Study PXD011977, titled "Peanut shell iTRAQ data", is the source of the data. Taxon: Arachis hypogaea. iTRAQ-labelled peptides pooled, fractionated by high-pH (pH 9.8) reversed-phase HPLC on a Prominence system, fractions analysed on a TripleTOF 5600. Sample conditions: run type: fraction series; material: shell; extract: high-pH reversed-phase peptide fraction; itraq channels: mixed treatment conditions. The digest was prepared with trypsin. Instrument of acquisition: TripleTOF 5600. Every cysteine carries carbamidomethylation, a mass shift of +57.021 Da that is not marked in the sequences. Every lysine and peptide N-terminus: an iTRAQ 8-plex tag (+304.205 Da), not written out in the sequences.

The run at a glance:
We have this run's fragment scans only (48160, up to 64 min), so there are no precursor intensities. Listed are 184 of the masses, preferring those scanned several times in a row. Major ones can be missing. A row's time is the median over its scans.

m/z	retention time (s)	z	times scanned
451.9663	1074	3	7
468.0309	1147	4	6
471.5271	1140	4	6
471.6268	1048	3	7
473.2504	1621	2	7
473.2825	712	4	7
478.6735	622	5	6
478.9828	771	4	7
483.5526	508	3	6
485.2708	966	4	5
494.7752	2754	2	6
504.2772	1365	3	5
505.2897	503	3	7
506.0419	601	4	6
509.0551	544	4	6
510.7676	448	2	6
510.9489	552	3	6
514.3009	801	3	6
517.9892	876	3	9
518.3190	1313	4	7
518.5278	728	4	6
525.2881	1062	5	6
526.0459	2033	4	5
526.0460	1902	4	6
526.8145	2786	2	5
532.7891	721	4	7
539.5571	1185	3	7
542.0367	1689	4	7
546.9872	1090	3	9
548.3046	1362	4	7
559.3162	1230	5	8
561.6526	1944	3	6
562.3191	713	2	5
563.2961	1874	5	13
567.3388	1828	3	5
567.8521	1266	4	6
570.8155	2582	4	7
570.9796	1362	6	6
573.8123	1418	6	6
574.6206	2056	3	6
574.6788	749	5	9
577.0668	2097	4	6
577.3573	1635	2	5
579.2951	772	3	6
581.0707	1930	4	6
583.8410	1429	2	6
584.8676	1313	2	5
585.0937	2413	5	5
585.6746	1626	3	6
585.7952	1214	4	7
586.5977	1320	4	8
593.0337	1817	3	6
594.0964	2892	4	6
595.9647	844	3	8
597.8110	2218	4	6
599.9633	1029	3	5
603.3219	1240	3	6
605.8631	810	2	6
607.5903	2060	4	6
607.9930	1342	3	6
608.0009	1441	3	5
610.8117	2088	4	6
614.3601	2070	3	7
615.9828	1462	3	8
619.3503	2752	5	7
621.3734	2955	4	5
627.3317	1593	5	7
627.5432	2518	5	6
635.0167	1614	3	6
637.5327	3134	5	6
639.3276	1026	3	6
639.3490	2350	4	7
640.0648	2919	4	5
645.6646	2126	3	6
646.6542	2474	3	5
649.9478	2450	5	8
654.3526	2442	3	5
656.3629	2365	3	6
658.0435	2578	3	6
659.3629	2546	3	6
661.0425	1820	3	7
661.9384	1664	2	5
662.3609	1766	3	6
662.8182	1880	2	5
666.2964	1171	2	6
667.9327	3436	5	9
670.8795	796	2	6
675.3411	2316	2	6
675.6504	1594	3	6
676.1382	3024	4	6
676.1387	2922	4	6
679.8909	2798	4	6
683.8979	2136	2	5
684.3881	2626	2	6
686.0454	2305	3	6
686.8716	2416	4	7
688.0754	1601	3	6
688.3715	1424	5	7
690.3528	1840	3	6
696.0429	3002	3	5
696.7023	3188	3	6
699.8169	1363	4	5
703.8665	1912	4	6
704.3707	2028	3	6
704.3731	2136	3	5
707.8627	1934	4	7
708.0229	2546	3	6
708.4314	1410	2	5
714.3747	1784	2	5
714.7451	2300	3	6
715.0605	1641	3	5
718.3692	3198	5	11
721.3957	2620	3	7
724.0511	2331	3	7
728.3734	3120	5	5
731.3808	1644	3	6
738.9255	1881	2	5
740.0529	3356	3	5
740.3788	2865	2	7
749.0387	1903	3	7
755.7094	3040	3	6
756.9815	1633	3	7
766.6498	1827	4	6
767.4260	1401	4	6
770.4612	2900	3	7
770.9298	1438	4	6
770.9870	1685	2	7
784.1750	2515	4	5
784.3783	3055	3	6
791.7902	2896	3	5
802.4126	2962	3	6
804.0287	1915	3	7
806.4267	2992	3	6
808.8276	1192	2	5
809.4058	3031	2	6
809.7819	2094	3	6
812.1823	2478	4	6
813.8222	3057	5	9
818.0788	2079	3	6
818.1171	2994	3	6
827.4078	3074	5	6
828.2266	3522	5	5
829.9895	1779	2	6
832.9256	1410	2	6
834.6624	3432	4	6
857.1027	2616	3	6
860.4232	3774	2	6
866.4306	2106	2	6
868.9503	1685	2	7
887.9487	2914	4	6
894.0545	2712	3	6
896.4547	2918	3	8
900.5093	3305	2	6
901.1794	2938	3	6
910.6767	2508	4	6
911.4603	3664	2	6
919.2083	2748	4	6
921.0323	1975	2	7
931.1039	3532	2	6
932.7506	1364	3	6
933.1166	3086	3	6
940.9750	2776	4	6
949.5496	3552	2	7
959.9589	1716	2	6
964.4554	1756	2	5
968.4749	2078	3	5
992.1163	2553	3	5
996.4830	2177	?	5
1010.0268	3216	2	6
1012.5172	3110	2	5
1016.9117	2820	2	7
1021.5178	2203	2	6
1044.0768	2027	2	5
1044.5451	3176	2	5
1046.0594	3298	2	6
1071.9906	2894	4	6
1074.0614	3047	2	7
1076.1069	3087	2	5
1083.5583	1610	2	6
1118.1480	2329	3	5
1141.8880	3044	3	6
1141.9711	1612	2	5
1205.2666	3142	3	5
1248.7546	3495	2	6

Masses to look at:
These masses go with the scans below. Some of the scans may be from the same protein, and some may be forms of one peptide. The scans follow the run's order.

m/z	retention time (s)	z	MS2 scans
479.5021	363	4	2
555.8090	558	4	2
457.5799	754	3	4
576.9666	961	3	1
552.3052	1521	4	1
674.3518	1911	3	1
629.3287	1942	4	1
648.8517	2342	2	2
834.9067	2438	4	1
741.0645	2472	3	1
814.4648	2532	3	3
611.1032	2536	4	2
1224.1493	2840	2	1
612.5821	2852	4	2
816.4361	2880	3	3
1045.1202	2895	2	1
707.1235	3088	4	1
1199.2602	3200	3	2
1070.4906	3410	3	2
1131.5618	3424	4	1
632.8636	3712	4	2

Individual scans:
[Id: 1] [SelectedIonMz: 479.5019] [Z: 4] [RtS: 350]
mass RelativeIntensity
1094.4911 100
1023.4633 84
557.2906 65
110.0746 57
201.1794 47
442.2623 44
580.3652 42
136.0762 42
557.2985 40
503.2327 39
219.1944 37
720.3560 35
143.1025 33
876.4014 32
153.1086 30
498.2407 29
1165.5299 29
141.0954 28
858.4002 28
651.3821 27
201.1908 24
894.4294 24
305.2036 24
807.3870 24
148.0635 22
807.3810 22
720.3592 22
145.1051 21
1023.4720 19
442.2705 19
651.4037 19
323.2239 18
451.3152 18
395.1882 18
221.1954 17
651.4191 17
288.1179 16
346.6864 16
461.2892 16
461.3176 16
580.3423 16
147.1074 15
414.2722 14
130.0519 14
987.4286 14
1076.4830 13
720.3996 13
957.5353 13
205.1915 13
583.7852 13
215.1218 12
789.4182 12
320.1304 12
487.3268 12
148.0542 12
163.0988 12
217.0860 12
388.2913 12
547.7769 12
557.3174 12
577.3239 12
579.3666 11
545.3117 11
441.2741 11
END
Peptide call: HDYSSEAAVAKE
Reliability: 99%
Alternative assignments: nothing close
Source protein: Mitochondrial pyruvate carrier (Ahy_A04g021146, A0A445DJE5)
Annotated peaks: y_1-H2O = 130.0519, Imm-Y = 136.0762, internal SEA = 288.1179, b_4-H2O^2+ = 395.1882, a_1 = 414.2722, b_1 = 442.2705, b_6-H2O^2+ = 503.2327, b_2 = 557.2985, y_2 = 580.3652, y_3 = 651.4037, b_3 = 720.3592, b_4 = 807.3870, b_5-H2O = 876.4014, b_5 = 894.4294, b_6 = 1023.4720, b_7-H2O = 1076.4830, b_7 = 1094.4911, b_8 = 1165.5299

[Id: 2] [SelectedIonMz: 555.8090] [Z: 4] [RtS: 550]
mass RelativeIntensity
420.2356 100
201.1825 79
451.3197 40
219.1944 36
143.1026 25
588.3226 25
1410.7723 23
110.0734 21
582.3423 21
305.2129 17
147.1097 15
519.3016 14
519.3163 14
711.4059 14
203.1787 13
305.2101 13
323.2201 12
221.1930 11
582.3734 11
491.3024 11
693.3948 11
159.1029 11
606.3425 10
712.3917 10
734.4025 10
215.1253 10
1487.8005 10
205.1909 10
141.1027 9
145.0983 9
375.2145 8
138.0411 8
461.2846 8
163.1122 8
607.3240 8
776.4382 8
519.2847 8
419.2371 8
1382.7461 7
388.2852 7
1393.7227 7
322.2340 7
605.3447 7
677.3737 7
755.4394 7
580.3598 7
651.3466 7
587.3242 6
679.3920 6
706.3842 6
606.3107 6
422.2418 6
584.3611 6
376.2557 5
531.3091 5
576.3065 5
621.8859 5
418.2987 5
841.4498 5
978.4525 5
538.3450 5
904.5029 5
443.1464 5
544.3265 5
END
Peptide call: DVSQEDKVEMK
Reliability: 99%
Alternative assignments: nothing close
Source protein: Methyltransferase (Ahy_A10g048378, A0A445B4Z9)
Annotated peaks: cleaved tag = 305.2129, b_1 = 420.2356, y_1 = 451.3197, b_2 = 519.3016, b_3-H2O = 588.3226, b_3 = 606.3425, y_5^2+ = 621.8859, internal EDK = 677.3737, y_6^2+ = 679.3920, y_3-H2O = 693.3948, y_3 = 711.4059, b_4 = 734.4025, b_6 = 978.4525, b_7-NH3 = 1393.7227, b_7 = 1410.7723

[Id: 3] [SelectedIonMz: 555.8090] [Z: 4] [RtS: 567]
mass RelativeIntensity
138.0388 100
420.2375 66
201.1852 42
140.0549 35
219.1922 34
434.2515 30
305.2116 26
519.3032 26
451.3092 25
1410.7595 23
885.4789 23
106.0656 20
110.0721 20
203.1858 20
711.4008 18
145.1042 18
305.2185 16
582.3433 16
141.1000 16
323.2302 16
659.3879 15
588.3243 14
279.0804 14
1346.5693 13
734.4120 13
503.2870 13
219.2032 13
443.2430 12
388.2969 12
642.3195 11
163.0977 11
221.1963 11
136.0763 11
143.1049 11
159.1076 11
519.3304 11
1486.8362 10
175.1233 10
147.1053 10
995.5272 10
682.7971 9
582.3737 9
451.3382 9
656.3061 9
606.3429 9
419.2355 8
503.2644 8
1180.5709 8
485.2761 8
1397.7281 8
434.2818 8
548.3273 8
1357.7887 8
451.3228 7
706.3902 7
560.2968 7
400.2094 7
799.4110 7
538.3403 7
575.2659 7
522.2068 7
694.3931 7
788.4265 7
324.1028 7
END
Same precursor as scan 2 and at about the same time. Recurring here: scan 2's b_1, b_2, b_3, b_4, b_7, y_1 and y_3.
Peptide call: DVSQEDKVEMK
Reliability: 99%
Alternative assignments: nothing close
Source protein: Methyltransferase (Ahy_A10g048378, A0A445B4Z9)
Annotated peaks: cleaved tag = 305.2116, b_1 = 420.2375, y_1 = 451.3228, b_2 = 519.3032, b_3-H2O = 588.3243, b_3 = 606.3429, y_3 = 711.4008, b_4 = 734.4120, b_10^2+ = 885.4789, y_6 = 1357.7887, b_7 = 1410.7595, y_7 = 1486.8362

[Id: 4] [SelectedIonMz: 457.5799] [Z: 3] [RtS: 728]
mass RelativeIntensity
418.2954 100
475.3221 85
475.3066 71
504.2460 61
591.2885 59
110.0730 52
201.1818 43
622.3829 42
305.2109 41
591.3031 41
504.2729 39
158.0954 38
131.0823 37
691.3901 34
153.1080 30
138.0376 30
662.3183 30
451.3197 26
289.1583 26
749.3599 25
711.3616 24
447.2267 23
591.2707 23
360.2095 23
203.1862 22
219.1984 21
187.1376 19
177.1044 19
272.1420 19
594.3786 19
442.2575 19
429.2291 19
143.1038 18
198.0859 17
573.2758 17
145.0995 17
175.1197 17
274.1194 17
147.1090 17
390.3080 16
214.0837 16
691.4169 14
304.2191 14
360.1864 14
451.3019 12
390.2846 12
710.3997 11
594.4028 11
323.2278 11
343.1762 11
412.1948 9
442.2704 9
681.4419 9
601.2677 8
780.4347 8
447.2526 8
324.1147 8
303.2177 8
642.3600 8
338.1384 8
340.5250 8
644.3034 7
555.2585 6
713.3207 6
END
Peptide call: LGFSASGSAGGR
Reliability: 99%
Alternative assignments: nothing close
Source protein: Legume lectin domain-containing protein (Ahy_A09g041436, A0A445BCS4)
Annotated peaks: y_1-NH3 = 158.0954, y_1 = 175.1197, y_3 = 289.1583, cleaved tag = 305.2109, y_4-NH3 = 343.1762, a_1 = 390.3080, b_1 = 418.2954, y_5 = 447.2267, b_2 = 475.3221, y_6 = 504.2460, y_7-H2O = 573.2758, y_7 = 591.2885, a_3 = 594.4028, b_3 = 622.3829, y_8-H2O = 644.3034, y_8 = 662.3183, b_4-H2O = 691.4169, y_9 = 749.3599

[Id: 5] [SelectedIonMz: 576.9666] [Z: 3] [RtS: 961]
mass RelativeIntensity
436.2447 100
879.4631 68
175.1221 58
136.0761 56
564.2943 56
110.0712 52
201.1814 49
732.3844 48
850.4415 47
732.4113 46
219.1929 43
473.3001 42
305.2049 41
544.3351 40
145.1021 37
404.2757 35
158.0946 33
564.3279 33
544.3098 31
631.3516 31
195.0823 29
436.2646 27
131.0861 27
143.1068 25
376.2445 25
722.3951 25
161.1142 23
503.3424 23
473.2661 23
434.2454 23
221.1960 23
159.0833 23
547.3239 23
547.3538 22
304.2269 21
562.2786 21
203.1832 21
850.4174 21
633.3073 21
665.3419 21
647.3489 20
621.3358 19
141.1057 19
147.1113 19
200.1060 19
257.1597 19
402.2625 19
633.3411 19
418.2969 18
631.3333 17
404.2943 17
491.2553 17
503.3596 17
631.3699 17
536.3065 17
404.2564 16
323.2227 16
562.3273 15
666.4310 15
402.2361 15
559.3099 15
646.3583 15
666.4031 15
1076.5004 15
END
Peptide call: MQTGQFTSAAGAVR
Reliability: 99%
Alternative assignments: nothing close
Source protein: S-adenosylmethionine carrier 1 (Ahy_B03g063535, A0A444ZXY0)
Annotated peaks: y_1-NH3 = 158.0946, y_1 = 175.1221, y_2-NH3 = 257.1597, b_1 = 436.2447, a_2 = 536.3065, y_6 = 544.3098, y_7 = 631.3516, b_3-H2O = 647.3489, b_4 = 722.3951, y_8 = 732.4113, b_5 = 850.4415, y_9 = 879.4631

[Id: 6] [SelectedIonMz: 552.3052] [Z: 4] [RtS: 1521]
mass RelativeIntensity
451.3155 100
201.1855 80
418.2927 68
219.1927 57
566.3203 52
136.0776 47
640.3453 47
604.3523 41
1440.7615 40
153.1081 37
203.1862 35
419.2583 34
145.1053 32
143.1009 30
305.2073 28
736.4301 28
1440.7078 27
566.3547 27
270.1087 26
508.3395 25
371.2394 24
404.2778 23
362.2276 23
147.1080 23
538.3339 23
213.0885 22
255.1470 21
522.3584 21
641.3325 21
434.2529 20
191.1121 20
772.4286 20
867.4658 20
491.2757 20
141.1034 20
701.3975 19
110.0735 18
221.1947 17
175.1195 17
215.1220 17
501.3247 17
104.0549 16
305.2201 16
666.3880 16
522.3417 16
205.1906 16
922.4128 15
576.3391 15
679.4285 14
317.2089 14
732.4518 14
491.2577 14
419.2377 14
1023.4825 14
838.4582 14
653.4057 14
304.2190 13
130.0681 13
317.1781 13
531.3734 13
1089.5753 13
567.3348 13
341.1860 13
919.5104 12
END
Peptide call: ITFYQDRPDIMAK
Reliability: 90%
Alternative assignments: nothing close
Source protein: Puromycin-sensitive aminopeptidase (Ahy_A03g012627, A0A445DU18)
Annotated peaks: Imm-M = 104.0549, Imm-Y = 136.0776, b_1 = 418.2927, y_1 = 451.3155, b_2-H2O = 501.3247, y_2 = 522.3584, y_3 = 653.4057, b_9 = 1440.7615

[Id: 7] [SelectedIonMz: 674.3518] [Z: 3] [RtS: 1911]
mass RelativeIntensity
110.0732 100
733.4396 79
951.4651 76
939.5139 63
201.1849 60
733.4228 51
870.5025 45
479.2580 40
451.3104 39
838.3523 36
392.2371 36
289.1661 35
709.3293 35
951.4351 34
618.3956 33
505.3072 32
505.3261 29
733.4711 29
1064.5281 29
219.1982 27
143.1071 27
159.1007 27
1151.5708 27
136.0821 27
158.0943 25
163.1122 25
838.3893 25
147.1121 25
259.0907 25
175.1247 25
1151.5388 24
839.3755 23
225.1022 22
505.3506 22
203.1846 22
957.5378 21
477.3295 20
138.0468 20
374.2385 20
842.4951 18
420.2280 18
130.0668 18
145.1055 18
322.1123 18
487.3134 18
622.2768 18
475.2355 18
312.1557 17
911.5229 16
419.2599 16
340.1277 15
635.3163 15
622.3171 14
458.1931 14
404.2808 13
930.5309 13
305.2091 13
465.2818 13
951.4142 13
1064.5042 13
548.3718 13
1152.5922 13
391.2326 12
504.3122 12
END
Peptide call: SLIDHSIIESFGEGGR
Reliability: 99%
Alternative assignments: nothing close
Source protein: Uncharacterized protein (Ahy_A07g033223, A0A445C8N2)
Annotated peaks: Imm-H = 110.0732, y_1-NH3 = 158.0943, y_3 = 289.1661, internal DHS-H2O = 322.1123, internal DHS = 340.1277, b_1 = 392.2371, y_5-NH3 = 458.1931, a_2 = 477.3295, b_2-H2O = 487.3134, b_2 = 505.3261, y_7 = 709.3293, b_4 = 733.4396, y_8 = 838.3523, b_5 = 870.5025, b_6-H2O = 939.5139, y_9 = 951.4651, b_6 = 957.5378, y_10 = 1064.5281, y_11 = 1151.5708

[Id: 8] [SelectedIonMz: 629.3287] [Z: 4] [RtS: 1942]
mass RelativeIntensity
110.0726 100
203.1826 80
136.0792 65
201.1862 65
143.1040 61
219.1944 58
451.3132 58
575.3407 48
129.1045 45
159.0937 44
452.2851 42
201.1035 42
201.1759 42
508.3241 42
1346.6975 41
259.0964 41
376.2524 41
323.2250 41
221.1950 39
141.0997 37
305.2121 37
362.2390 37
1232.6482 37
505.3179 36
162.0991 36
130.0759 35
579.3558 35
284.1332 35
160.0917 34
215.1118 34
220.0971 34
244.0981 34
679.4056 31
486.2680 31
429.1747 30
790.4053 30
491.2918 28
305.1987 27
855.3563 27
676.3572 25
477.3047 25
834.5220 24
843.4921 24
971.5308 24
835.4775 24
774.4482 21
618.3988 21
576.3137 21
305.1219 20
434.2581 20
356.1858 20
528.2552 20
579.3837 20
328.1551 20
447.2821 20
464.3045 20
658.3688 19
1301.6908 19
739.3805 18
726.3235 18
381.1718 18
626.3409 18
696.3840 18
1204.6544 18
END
Peptide call: SLLTDHFNNMEESLAGK
Reliability: 90%
Alternative assignments: nothing close
Source protein: Allene oxide synthase (Ahy_A03g016596, A0A445E3T0)
Annotated peaks: Imm-H = 110.0726, cleaved tag = 305.2121, y_1 = 451.3132, b_6^2+ = 486.2680, b_2 = 505.3179, y_3 = 579.3837, b_3 = 618.3988, b_10^2+ = 739.3805, b_6 = 971.5308, a_8 = 1204.6544, b_8 = 1232.6482, b_9 = 1346.6975

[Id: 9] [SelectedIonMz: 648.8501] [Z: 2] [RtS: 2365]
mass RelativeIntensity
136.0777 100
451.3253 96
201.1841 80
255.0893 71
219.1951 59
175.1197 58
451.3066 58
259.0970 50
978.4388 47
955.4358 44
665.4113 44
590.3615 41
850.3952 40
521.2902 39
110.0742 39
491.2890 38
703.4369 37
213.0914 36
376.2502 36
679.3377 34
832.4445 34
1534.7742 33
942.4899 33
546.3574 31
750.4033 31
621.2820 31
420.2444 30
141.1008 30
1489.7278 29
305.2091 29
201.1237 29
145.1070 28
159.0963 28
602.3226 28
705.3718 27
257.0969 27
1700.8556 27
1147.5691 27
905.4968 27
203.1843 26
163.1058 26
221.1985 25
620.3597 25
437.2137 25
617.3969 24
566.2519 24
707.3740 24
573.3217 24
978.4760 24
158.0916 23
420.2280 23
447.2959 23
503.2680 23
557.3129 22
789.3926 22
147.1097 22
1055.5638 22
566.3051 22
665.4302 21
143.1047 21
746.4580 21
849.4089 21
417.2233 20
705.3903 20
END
Peptide call: none found

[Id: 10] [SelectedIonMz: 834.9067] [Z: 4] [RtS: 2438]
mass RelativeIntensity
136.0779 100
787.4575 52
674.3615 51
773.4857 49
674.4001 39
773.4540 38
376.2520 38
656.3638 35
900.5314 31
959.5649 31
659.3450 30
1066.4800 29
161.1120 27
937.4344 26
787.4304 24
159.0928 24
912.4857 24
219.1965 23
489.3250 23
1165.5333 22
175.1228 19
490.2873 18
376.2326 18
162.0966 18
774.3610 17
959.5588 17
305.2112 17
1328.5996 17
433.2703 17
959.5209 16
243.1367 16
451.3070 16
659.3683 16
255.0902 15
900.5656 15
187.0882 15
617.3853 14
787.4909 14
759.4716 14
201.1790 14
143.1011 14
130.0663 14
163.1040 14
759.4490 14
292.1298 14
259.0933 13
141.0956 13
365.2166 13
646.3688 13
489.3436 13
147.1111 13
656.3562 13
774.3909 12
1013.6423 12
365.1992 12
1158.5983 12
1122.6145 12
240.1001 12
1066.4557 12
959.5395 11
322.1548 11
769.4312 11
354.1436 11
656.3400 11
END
Peptide call: AGGPSIILGNYQQQNYYVEYDLENQR
Reliability: 90%
Alternative assignments: nothing close
Source protein: Peptidase A1 domain-containing protein (Ahy_B06g083475, A0A444YPT7)
Annotated peaks: Imm-Y = 136.0779, cleaved tag = 305.2112, b_1 = 376.2520, b_2 = 433.2703, b_3 = 490.2873, b_5-H2O = 656.3638, y_5 = 659.3450, y_6 = 774.3610, b_6 = 787.4575, b_7 = 900.5314, y_7 = 937.4344, b_8 = 1013.6423, y_8 = 1066.4800, y_9 = 1165.5333, y_10 = 1328.5996

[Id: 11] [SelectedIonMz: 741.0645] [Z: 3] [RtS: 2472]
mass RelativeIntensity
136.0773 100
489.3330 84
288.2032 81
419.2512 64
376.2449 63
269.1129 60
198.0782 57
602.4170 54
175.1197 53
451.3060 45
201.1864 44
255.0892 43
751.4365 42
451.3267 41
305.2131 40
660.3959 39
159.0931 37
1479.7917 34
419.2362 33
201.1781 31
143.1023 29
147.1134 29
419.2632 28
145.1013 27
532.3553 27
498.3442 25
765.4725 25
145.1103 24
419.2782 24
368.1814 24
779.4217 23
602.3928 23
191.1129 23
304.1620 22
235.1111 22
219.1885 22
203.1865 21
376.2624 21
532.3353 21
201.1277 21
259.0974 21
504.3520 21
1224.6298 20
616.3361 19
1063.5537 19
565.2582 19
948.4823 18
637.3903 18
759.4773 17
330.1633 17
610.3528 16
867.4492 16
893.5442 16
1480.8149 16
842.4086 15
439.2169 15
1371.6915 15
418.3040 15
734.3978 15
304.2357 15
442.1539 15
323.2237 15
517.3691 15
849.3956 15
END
Peptide call: AILYQSEDFVNWK
Reliability: 99%
Alternative assignments: nothing close
Source protein: Uncharacterized protein (Ahy_A07g033223, A0A445C8N2)
Annotated peaks: Imm-Y = 136.0773, Imm-W = 159.0931, cleaved tag = 305.2131, b_1 = 376.2449, y_1 = 451.3267, b_2 = 489.3330, b_3 = 602.4170, y_2 = 637.3903, y_3-NH3 = 734.3978, y_3 = 751.4365, b_4 = 765.4725, b_5 = 893.5442, b_8 = 1224.6298, b_9 = 1371.6915

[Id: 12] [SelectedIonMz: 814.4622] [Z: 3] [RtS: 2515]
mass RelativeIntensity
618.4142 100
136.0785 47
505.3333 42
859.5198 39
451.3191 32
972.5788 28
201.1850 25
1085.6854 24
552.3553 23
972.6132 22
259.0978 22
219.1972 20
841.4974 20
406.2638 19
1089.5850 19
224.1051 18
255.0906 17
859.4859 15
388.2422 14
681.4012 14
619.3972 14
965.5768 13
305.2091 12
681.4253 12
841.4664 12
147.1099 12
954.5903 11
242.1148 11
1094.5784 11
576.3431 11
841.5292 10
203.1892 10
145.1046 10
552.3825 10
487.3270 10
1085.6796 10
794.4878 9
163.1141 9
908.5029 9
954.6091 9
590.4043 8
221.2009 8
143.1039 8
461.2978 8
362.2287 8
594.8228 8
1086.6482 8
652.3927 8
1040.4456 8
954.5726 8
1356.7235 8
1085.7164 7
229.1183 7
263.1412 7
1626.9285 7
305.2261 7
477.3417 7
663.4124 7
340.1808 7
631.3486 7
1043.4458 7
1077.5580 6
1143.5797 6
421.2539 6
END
Peptide call: TVLPGSILYVEGNLETK
Reliability: 99%
Alternative assignments: nothing close
Source protein: Single-stranded DNA-binding protein (Ahy_B03g065518, A0A445A1U9)
Annotated peaks: Imm-Y = 136.0785, internal PGS-H2O = 224.1051, internal VE = 229.1183, internal PGS = 242.1148, internal YV = 263.1412, b_1 = 406.2638, y_1 = 451.3191, a_2 = 477.3417, b_2-H2O = 487.3270, b_2 = 505.3333, y_2 = 552.3553, b_3 = 618.4142, internal PGSILY = 631.3486, y_3 = 681.4012, y_4 = 794.4878, b_6-H2O = 841.4974, b_6 = 859.5198, b_7-H2O = 954.5903, b_7 = 972.6132, y_7-NH3 = 1077.5580, b_8 = 1085.6854, y_7 = 1094.5784, y_9 = 1356.7235

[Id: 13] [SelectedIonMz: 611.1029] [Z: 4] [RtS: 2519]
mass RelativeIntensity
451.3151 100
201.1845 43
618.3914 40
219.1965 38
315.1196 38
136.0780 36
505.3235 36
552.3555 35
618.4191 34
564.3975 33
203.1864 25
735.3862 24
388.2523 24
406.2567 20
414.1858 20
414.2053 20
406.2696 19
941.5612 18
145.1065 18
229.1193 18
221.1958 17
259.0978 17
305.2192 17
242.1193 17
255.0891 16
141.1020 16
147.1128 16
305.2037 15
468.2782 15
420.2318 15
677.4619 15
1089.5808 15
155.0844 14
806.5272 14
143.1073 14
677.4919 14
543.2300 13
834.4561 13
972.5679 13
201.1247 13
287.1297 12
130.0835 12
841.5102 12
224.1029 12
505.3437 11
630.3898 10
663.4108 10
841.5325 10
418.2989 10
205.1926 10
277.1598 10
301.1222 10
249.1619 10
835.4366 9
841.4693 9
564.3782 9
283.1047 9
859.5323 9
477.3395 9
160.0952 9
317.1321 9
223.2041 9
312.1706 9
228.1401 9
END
Same neutral mass as scan 12, at another charge and at about the same time. The peaks in common include that scan's b_1, b_2, b_3, b_6, y_1 and y_2.
Peptide call: TVLPGSILYVEGNLETK
Reliability: 90%
Alternative assignments: nothing close
Source protein: Single-stranded DNA-binding protein (Ahy_B03g065518, A0A445A1U9)
Annotated peaks: Imm-Y = 136.0780, b_1 = 406.2567, y_1 = 451.3151, internal PGSIL = 468.2782, a_2 = 477.3395, b_2 = 505.3235, y_2 = 552.3555, b_3 = 618.4191, y_3-H2O = 663.4108, b_6-H2O = 841.5102, b_6 = 859.5323

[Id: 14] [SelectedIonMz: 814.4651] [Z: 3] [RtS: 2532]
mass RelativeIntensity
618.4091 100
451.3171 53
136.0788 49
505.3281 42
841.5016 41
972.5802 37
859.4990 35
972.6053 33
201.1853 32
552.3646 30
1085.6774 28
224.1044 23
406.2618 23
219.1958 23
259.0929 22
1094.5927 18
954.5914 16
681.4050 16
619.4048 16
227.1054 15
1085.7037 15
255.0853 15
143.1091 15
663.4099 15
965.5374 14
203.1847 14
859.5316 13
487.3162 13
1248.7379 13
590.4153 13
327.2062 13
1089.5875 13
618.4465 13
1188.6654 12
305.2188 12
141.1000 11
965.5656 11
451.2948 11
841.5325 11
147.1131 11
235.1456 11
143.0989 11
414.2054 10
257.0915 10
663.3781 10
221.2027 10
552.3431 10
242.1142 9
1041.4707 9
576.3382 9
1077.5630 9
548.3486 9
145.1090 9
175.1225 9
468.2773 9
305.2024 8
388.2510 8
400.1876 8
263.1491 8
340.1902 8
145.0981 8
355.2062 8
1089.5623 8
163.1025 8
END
Same precursor as scan 12 and at about the same time. Shared peaks include that scan's b_3, b_6, b_7, b_8, y_1, y_2, y_3 and y_7.
Peptide call: TVLPGSILYVEGNLETK
Reliability: 99%
Alternative assignments: nothing close
Source protein: Single-stranded DNA-binding protein (Ahy_B03g065518, A0A445A1U9)
Annotated peaks: internal PGS-H2O = 224.1044, internal PGS = 242.1142, b_1 = 406.2618, y_1 = 451.3171, internal PGSIL = 468.2773, b_2-H2O = 487.3162, b_2 = 505.3281, y_2 = 552.3646, a_3 = 590.4153, b_3 = 618.4091, y_3-H2O = 663.4099, y_3 = 681.4050, b_6-H2O = 841.5016, b_6 = 859.5316, b_7-H2O = 954.5914, y_6 = 965.5656, b_7 = 972.6053, y_7-NH3 = 1077.5630, b_8 = 1085.6774, y_7 = 1094.5927, b_9 = 1248.7379

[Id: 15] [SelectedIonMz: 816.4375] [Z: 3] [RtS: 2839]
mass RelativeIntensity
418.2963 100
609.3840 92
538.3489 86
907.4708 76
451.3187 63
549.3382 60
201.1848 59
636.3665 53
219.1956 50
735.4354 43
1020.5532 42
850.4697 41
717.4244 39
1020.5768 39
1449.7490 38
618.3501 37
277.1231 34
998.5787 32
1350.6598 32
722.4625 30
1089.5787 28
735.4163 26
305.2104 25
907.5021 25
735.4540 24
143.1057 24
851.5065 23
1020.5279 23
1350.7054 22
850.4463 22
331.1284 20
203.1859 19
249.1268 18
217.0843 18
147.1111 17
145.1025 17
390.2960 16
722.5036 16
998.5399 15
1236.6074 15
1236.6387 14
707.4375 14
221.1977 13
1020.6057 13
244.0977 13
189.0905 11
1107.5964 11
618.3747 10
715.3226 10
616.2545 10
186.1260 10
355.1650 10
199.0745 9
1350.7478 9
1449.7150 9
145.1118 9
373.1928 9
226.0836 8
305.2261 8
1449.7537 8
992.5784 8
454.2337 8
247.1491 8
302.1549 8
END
Peptide call: IMSVN[Deamidated]GLSENVFEIASK
Reliability: 99%
Alternative assignments: nothing close
Source protein: Puromycin-sensitive aminopeptidase (Ahy_A03g012627, A0A445DU18)
Annotated peaks: cleaved tag = 305.2104, a_1 = 390.2960, b_1 = 418.2963, y_1 = 451.3187, y_2 = 538.3489, b_2 = 549.3382, y_3 = 609.3840, b_3-H2O = 618.3501, b_3 = 636.3665, a_4 = 707.4375, b_4-H2O = 717.4244, y_4 = 722.4625, b_4 = 735.4354, b_5 = 850.4697, y_5 = 851.5065, b_6 = 907.4708, a_7 = 992.5784, y_6 = 998.5787, b_7 = 1020.5768, b_8-H2O = 1089.5787, b_8 = 1107.5964, b_9 = 1236.6387, b_11 = 1449.7537

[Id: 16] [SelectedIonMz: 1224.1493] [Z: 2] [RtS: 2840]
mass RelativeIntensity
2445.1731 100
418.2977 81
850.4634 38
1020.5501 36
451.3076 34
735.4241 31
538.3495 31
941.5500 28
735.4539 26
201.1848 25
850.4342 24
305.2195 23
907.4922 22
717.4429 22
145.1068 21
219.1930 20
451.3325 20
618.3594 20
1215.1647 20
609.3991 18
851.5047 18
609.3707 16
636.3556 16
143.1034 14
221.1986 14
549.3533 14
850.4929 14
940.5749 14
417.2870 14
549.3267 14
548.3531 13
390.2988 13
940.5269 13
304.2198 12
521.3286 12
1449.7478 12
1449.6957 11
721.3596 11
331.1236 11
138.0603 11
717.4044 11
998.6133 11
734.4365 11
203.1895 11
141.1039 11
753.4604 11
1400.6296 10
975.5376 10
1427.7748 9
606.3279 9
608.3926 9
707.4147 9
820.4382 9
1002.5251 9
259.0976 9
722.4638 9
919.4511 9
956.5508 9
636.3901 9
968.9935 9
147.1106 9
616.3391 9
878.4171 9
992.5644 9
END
Same neutral mass as scan 15, in a different charge state and at about the same time. Shared peaks include scan 15's b_2, b_4, b_5, b_11, y_2, y_3, y_4 and y_5.
Peptide call: IMSVN[Deamidated]GLSENVFEIASK
Reliability: 99%
Alternative assignments: nothing close
Source protein: Puromycin-sensitive aminopeptidase (Ahy_A03g012627, A0A445DU18)
Annotated peaks: internal SEN = 331.1236, a_1 = 390.2988, b_1 = 418.2977, y_2-NH3 = 521.3286, y_2 = 538.3495, b_2 = 549.3267, y_3 = 609.3991, b_3-H2O = 618.3594, y_4 = 722.4638, b_4 = 735.4241, b_5 = 850.4634, y_5 = 851.5047, b_6 = 907.4922, b_7 = 1020.5501, precursor-H2O^2+ = 1215.1647, y_10 = 1427.7748, b_11 = 1449.7478

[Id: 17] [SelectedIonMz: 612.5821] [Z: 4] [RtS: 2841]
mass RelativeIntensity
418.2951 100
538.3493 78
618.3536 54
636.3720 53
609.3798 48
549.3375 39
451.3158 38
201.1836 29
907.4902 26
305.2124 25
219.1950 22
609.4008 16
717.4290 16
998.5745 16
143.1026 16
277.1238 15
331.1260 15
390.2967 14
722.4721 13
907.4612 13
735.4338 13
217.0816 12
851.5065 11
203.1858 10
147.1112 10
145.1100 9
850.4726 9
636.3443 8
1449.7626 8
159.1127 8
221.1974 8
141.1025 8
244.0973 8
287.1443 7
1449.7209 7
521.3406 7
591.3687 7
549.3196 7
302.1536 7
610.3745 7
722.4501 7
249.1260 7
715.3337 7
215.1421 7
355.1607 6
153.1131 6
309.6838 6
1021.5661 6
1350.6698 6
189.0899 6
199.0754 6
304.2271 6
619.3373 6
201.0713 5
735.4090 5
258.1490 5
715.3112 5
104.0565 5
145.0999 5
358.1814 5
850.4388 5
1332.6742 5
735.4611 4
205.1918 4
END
Same neutral mass as scan 15, in a different charge state and at about the same time. Shared peaks include that scan's b_6, b_11, y_1, y_2, y_3, y_4, y_5 and y_6.
Peptide call: IMSVN[Deamidated]GLSENVFEIASK
Reliability: 98%
Alternative assignments: nothing close
Source protein: Puromycin-sensitive aminopeptidase (Ahy_A03g012627, A0A445DU18)
Annotated peaks: internal SE = 217.0816, cleaved tag = 305.2124, internal SEN = 331.1260, a_1 = 390.2967, b_1 = 418.2951, y_1 = 451.3158, a_2 = 521.3406, y_2 = 538.3493, b_2 = 549.3375, y_3-H2O = 591.3687, y_3 = 609.3798, b_3-H2O = 618.3536, b_3 = 636.3720, b_4-H2O = 717.4290, y_4 = 722.4721, b_4 = 735.4338, b_5 = 850.4726, y_5 = 851.5065, b_6 = 907.4902, y_6 = 998.5745, b_10-H2O = 1332.6742, b_10 = 1350.6698, b_11 = 1449.7626

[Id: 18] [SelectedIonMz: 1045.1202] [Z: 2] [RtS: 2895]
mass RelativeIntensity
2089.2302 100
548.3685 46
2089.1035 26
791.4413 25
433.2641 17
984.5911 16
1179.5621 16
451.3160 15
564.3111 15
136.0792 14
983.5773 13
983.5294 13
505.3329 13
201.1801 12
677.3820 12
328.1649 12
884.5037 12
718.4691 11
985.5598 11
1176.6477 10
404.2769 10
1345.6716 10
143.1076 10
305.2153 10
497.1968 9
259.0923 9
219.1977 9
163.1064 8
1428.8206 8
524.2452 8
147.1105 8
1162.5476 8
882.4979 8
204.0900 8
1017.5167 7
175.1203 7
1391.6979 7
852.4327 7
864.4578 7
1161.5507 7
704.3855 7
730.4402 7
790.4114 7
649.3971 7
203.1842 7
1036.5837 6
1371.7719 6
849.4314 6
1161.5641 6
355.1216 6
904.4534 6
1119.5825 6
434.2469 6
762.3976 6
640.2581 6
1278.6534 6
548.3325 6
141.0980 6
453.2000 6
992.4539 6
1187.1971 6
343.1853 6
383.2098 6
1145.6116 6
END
Peptide call: QMINPVASILGIPK
Reliability: 99%
Alternative assignments: nothing close
Source protein: phosphoserine phosphatase (Ahy_B10g105265, A0A444X7N1)
Annotated peaks: b_1 = 433.2641, y_1 = 451.3160, y_2 = 548.3685, b_2 = 564.3111, a_3 = 649.3971, y_4 = 718.4691, b_4 = 791.4413, b_8 = 1145.6116, b_10 = 1371.7719, b_11 = 1428.8206

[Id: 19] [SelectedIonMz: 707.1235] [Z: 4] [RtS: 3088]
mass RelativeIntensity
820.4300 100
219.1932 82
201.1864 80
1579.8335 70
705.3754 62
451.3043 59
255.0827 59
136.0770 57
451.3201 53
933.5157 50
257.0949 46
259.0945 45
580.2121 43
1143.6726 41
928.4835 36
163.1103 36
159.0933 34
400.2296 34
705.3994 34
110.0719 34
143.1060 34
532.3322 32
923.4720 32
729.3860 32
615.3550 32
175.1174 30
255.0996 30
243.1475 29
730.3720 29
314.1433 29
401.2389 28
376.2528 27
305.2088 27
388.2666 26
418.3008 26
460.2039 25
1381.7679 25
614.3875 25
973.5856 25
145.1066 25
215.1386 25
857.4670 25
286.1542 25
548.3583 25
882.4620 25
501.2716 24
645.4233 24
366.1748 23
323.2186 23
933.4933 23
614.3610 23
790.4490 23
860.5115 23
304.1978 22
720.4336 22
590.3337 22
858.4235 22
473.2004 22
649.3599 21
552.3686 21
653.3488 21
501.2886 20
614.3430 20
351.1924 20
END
Peptide call: TAEVDLPLHEIGFELQDLTPQR
Reliability: 99%
Alternative assignments: nothing close
Source protein: Thioesterase domain-containing protein (Ahy_B04g073243, A0A444ZQ12)
Annotated peaks: Imm-H = 110.0719, y_1 = 175.1174, y_2-NH3 = 286.1542, cleaved tag = 305.2088, y_3 = 400.2296, y_4 = 501.2716, y_5 = 614.3610, b_10^2+ = 705.3754, b_4 = 705.3994, y_6 = 729.3860, b_12^2+ = 790.4490, b_5 = 820.4300, b_14^2+ = 928.4835, b_6 = 933.5157, b_8 = 1143.6726, b_12 = 1579.8335

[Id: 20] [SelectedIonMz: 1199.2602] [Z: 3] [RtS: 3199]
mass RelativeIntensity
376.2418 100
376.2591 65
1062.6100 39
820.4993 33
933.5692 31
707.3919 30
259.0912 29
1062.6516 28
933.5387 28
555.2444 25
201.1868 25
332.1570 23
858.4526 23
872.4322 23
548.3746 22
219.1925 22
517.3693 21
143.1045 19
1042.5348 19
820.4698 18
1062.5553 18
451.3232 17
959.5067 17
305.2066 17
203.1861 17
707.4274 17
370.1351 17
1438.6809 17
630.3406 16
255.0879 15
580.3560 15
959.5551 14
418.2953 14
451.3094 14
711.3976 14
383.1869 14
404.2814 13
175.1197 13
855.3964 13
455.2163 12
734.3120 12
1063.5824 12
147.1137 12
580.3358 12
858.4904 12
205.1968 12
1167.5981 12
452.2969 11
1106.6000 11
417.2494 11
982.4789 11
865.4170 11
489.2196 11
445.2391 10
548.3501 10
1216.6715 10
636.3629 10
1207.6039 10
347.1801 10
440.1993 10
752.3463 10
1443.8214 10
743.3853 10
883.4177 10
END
Peptide call: APYALLEPGLDGNGGTIVDSGSTFTFMEK
Reliability: 90%
Alternative assignments: nothing close
Source protein: Peptidase A1 domain-containing protein (Ahy_B06g083475, A0A444YPT7)
Annotated peaks: internal PYA = 332.1570, internal PYAL = 445.2391, y_1 = 451.3232, y_2 = 580.3560, b_3 = 636.3629, b_4 = 707.3919, y_3 = 711.3976, b_5 = 820.4993, y_4 = 858.4526, b_6 = 933.5692, y_5 = 959.5067, y_16-NH3^2+ = 982.4789, b_7 = 1062.6100, y_6 = 1106.6000, b_9 = 1216.6715

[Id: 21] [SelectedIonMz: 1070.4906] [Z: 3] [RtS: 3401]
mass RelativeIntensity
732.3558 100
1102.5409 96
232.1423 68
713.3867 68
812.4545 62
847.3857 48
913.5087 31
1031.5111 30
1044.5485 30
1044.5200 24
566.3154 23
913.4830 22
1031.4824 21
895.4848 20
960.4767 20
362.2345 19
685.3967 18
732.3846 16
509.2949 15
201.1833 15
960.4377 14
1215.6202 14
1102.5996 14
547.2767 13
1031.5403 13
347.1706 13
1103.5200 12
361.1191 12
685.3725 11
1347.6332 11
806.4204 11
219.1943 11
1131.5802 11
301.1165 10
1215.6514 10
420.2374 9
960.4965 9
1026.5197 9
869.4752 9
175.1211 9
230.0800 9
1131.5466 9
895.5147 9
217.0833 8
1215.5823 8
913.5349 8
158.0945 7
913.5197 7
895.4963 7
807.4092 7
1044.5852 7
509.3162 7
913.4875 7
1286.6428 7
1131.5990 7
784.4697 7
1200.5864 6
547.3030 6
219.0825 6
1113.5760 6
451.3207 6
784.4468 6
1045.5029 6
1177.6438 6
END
Peptide call: GFGFVTMSSETDMNDAIAALDGQSLDGR
Reliability: 99%
Alternative assignments: nothing close
Source protein: RRM domain-containing protein (Ahy_B01g054087, A0A445AT93)
Annotated peaks: y_1-NH3 = 158.0945, y_1 = 175.1211, y_2 = 232.1423, y_3 = 347.1706, b_1 = 362.2345, b_2 = 509.2949, y_5 = 547.2767, b_3 = 566.3154, a_4 = 685.3967, b_4 = 713.3867, y_7 = 732.3558, b_5 = 812.4545, y_8 = 847.3857, b_6-H2O = 895.4963, b_6 = 913.5087, y_9 = 960.4767, b_7-H2O = 1026.5197, y_10 = 1031.5111, b_7 = 1044.5485, y_11 = 1102.5409, b_8-H2O = 1113.5760, b_8 = 1131.5802, b_9-H2O = 1200.5864, y_12 = 1215.6202, y_13 = 1286.6428, b_10 = 1347.6332

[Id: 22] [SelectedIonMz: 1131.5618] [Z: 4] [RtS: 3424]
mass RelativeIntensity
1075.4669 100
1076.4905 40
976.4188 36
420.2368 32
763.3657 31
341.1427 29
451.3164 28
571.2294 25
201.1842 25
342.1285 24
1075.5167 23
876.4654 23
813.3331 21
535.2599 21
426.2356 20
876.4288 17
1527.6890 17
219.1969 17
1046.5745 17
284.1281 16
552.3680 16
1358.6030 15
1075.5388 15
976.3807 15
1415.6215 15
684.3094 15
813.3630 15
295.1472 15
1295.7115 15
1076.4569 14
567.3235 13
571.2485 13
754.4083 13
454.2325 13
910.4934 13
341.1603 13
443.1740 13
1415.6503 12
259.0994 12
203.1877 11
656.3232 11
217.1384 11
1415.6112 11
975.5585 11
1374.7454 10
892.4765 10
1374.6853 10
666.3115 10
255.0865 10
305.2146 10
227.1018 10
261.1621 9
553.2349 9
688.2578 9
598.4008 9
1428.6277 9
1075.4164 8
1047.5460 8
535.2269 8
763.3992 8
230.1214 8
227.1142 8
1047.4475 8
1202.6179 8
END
Peptide call: DYN[Deamidated]DYVPADGIIFFIAPEDTQIPAGSIGGGTLGVSDTK
Reliability: 55%
Alternative assignments: nothing close
Source protein: Legume lectin domain-containing protein (Ahy_A09g041436, A0A445BCS4), if the peptide is right
Annotated peaks: cleaved tag = 305.2146, b_1 = 420.2368, y_1 = 451.3164, y_2 = 552.3680, b_4 = 813.3630, b_5 = 976.4188, y_22^2+ = 1202.6179, y_11 = 1295.7115, b_9 = 1358.6030, b_10 = 1415.6215

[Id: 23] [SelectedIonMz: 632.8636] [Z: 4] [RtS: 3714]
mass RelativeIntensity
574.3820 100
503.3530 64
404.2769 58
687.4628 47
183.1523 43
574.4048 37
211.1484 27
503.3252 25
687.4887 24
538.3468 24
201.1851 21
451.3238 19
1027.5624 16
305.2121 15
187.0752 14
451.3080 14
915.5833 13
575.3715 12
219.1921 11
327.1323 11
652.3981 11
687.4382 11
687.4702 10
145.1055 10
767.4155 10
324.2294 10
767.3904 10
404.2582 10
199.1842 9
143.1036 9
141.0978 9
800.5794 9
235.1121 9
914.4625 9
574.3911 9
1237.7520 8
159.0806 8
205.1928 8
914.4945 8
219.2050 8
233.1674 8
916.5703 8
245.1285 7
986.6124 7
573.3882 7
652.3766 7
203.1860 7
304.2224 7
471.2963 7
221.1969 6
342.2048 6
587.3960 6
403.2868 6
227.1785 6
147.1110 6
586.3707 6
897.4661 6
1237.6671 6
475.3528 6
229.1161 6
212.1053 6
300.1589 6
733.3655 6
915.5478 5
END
Peptide call: VVALLDAASFPILFDNSK
Reliability: 99%
Alternative assignments: nothing close
Source protein: a variant or close relative of Allene oxide synthase (Ahy_A03g016596, A0A445E3T0)
Annotated peaks: cleaved tag = 305.2121, internal PIL = 324.2294, internal LLD = 342.2048, b_1 = 404.2769, y_1 = 451.3238, internal FPIL = 471.2963, a_2 = 475.3528, b_2 = 503.3530, y_2 = 538.3468, b_3 = 574.3911, y_3 = 652.3981, b_4 = 687.4702, y_4 = 767.4155, y_5-NH3 = 897.4661, y_5 = 914.4945, b_6 = 915.5833, b_7 = 986.6124, y_6 = 1027.5624

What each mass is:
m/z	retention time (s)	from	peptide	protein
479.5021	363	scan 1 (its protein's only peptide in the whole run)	HDYSSEAAVAKE	Mitochondrial pyruvate carrier (A0A445DJE5) (rests on one peptide)
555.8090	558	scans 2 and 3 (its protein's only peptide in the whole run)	DVSQEDKVEMK	Methyltransferase (A0A445B4Z9) (rests on one peptide)
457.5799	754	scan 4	LGFSASGSAGGR	Legume lectin domain-containing protein (A0A445BCS4)
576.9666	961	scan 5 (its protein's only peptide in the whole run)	MQTGQFTSAAGAVR	S-adenosylmethionine carrier 1 (A0A444ZXY0) (rests on one peptide)
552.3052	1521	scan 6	ITFYQDRPDIMAK	Puromycin-sensitive aminopeptidase (A0A445DU18)
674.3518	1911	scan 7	SLIDHSIIESFGEGGR	Uncharacterized protein (A0A445C8N2)
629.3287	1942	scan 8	SLLTDHFNNMEESLAGK	Allene oxide synthase (A0A445E3T0)
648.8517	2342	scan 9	unassigned	-
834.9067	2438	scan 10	AGGPSIILGNYQQQNYYVEYDLENQR	Peptidase A1 domain-containing protein (A0A444YPT7)
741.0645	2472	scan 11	AILYQSEDFVNWK	Uncharacterized protein (A0A445C8N2)
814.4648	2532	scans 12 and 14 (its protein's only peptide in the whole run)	TVLPGSILYVEGNLETK	Single-stranded DNA-binding protein (A0A445A1U9) (rests on one peptide)
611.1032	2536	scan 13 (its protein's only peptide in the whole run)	TVLPGSILYVEGNLETK	Single-stranded DNA-binding protein (A0A445A1U9) (rests on one peptide)
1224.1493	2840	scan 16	IMSVN[Deamidated]GLSENVFEIASK	Puromycin-sensitive aminopeptidase (A0A445DU18)
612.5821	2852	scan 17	IMSVN[Deamidated]GLSENVFEIASK	Puromycin-sensitive aminopeptidase (A0A445DU18)
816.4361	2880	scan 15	IMSVN[Deamidated]GLSENVFEIASK	Puromycin-sensitive aminopeptidase (A0A445DU18)
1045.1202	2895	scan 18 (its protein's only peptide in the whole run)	QMINPVASILGIPK	phosphoserine phosphatase (A0A444X7N1) (rests on one peptide)
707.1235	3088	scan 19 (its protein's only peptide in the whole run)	TAEVDLPLHEIGFELQDLTPQR	Thioesterase domain-containing protein (A0A444ZQ12) (rests on one peptide)
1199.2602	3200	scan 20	APYALLEPGLDGNGGTIVDSGSTFTFMEK	Peptidase A1 domain-containing protein (A0A444YPT7)
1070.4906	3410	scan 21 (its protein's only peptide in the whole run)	GFGFVTMSSETDMNDAIAALDGQSLDGR	RRM domain-containing protein (A0A445AT93) (rests on one peptide)
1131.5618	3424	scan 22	DYN[Deamidated]DYVPADGIIFFIAPEDTQIPAGSIGGGTLGVSDTK (uncertain)	Legume lectin domain-containing protein (A0A445BCS4), if the peptide is right
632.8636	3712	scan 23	VVALLDAASFPILFDNSK	a variant or close relative of Allene oxide synthase (A0A445E3T0)

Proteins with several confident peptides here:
- Scans 6, 15, 16 and 17: 2 peptides of Puromycin-sensitive aminopeptidase (Ahy_A03g012627, A0A445DU18). These scans cover residues 226-238 and 1002-1018 of its 1022 residues.
- Scans 7 and 11: 2 peptides of Uncharacterized protein (Ahy_A07g033223, A0A445C8N2). These scans cover residues 213-225 and 513-528 of its 583 residues.
- Scans 8 and 23: 2 peptides of Allene oxide synthase (Ahy_A03g016596, A0A445E3T0) or of its close relatives.
- Scans 10 and 20: 2 peptides of Peptidase A1 domain-containing protein (Ahy_B06g083475, A0A444YPT7). These scans cover residues 318-346 and 435-460 of its 472 residues.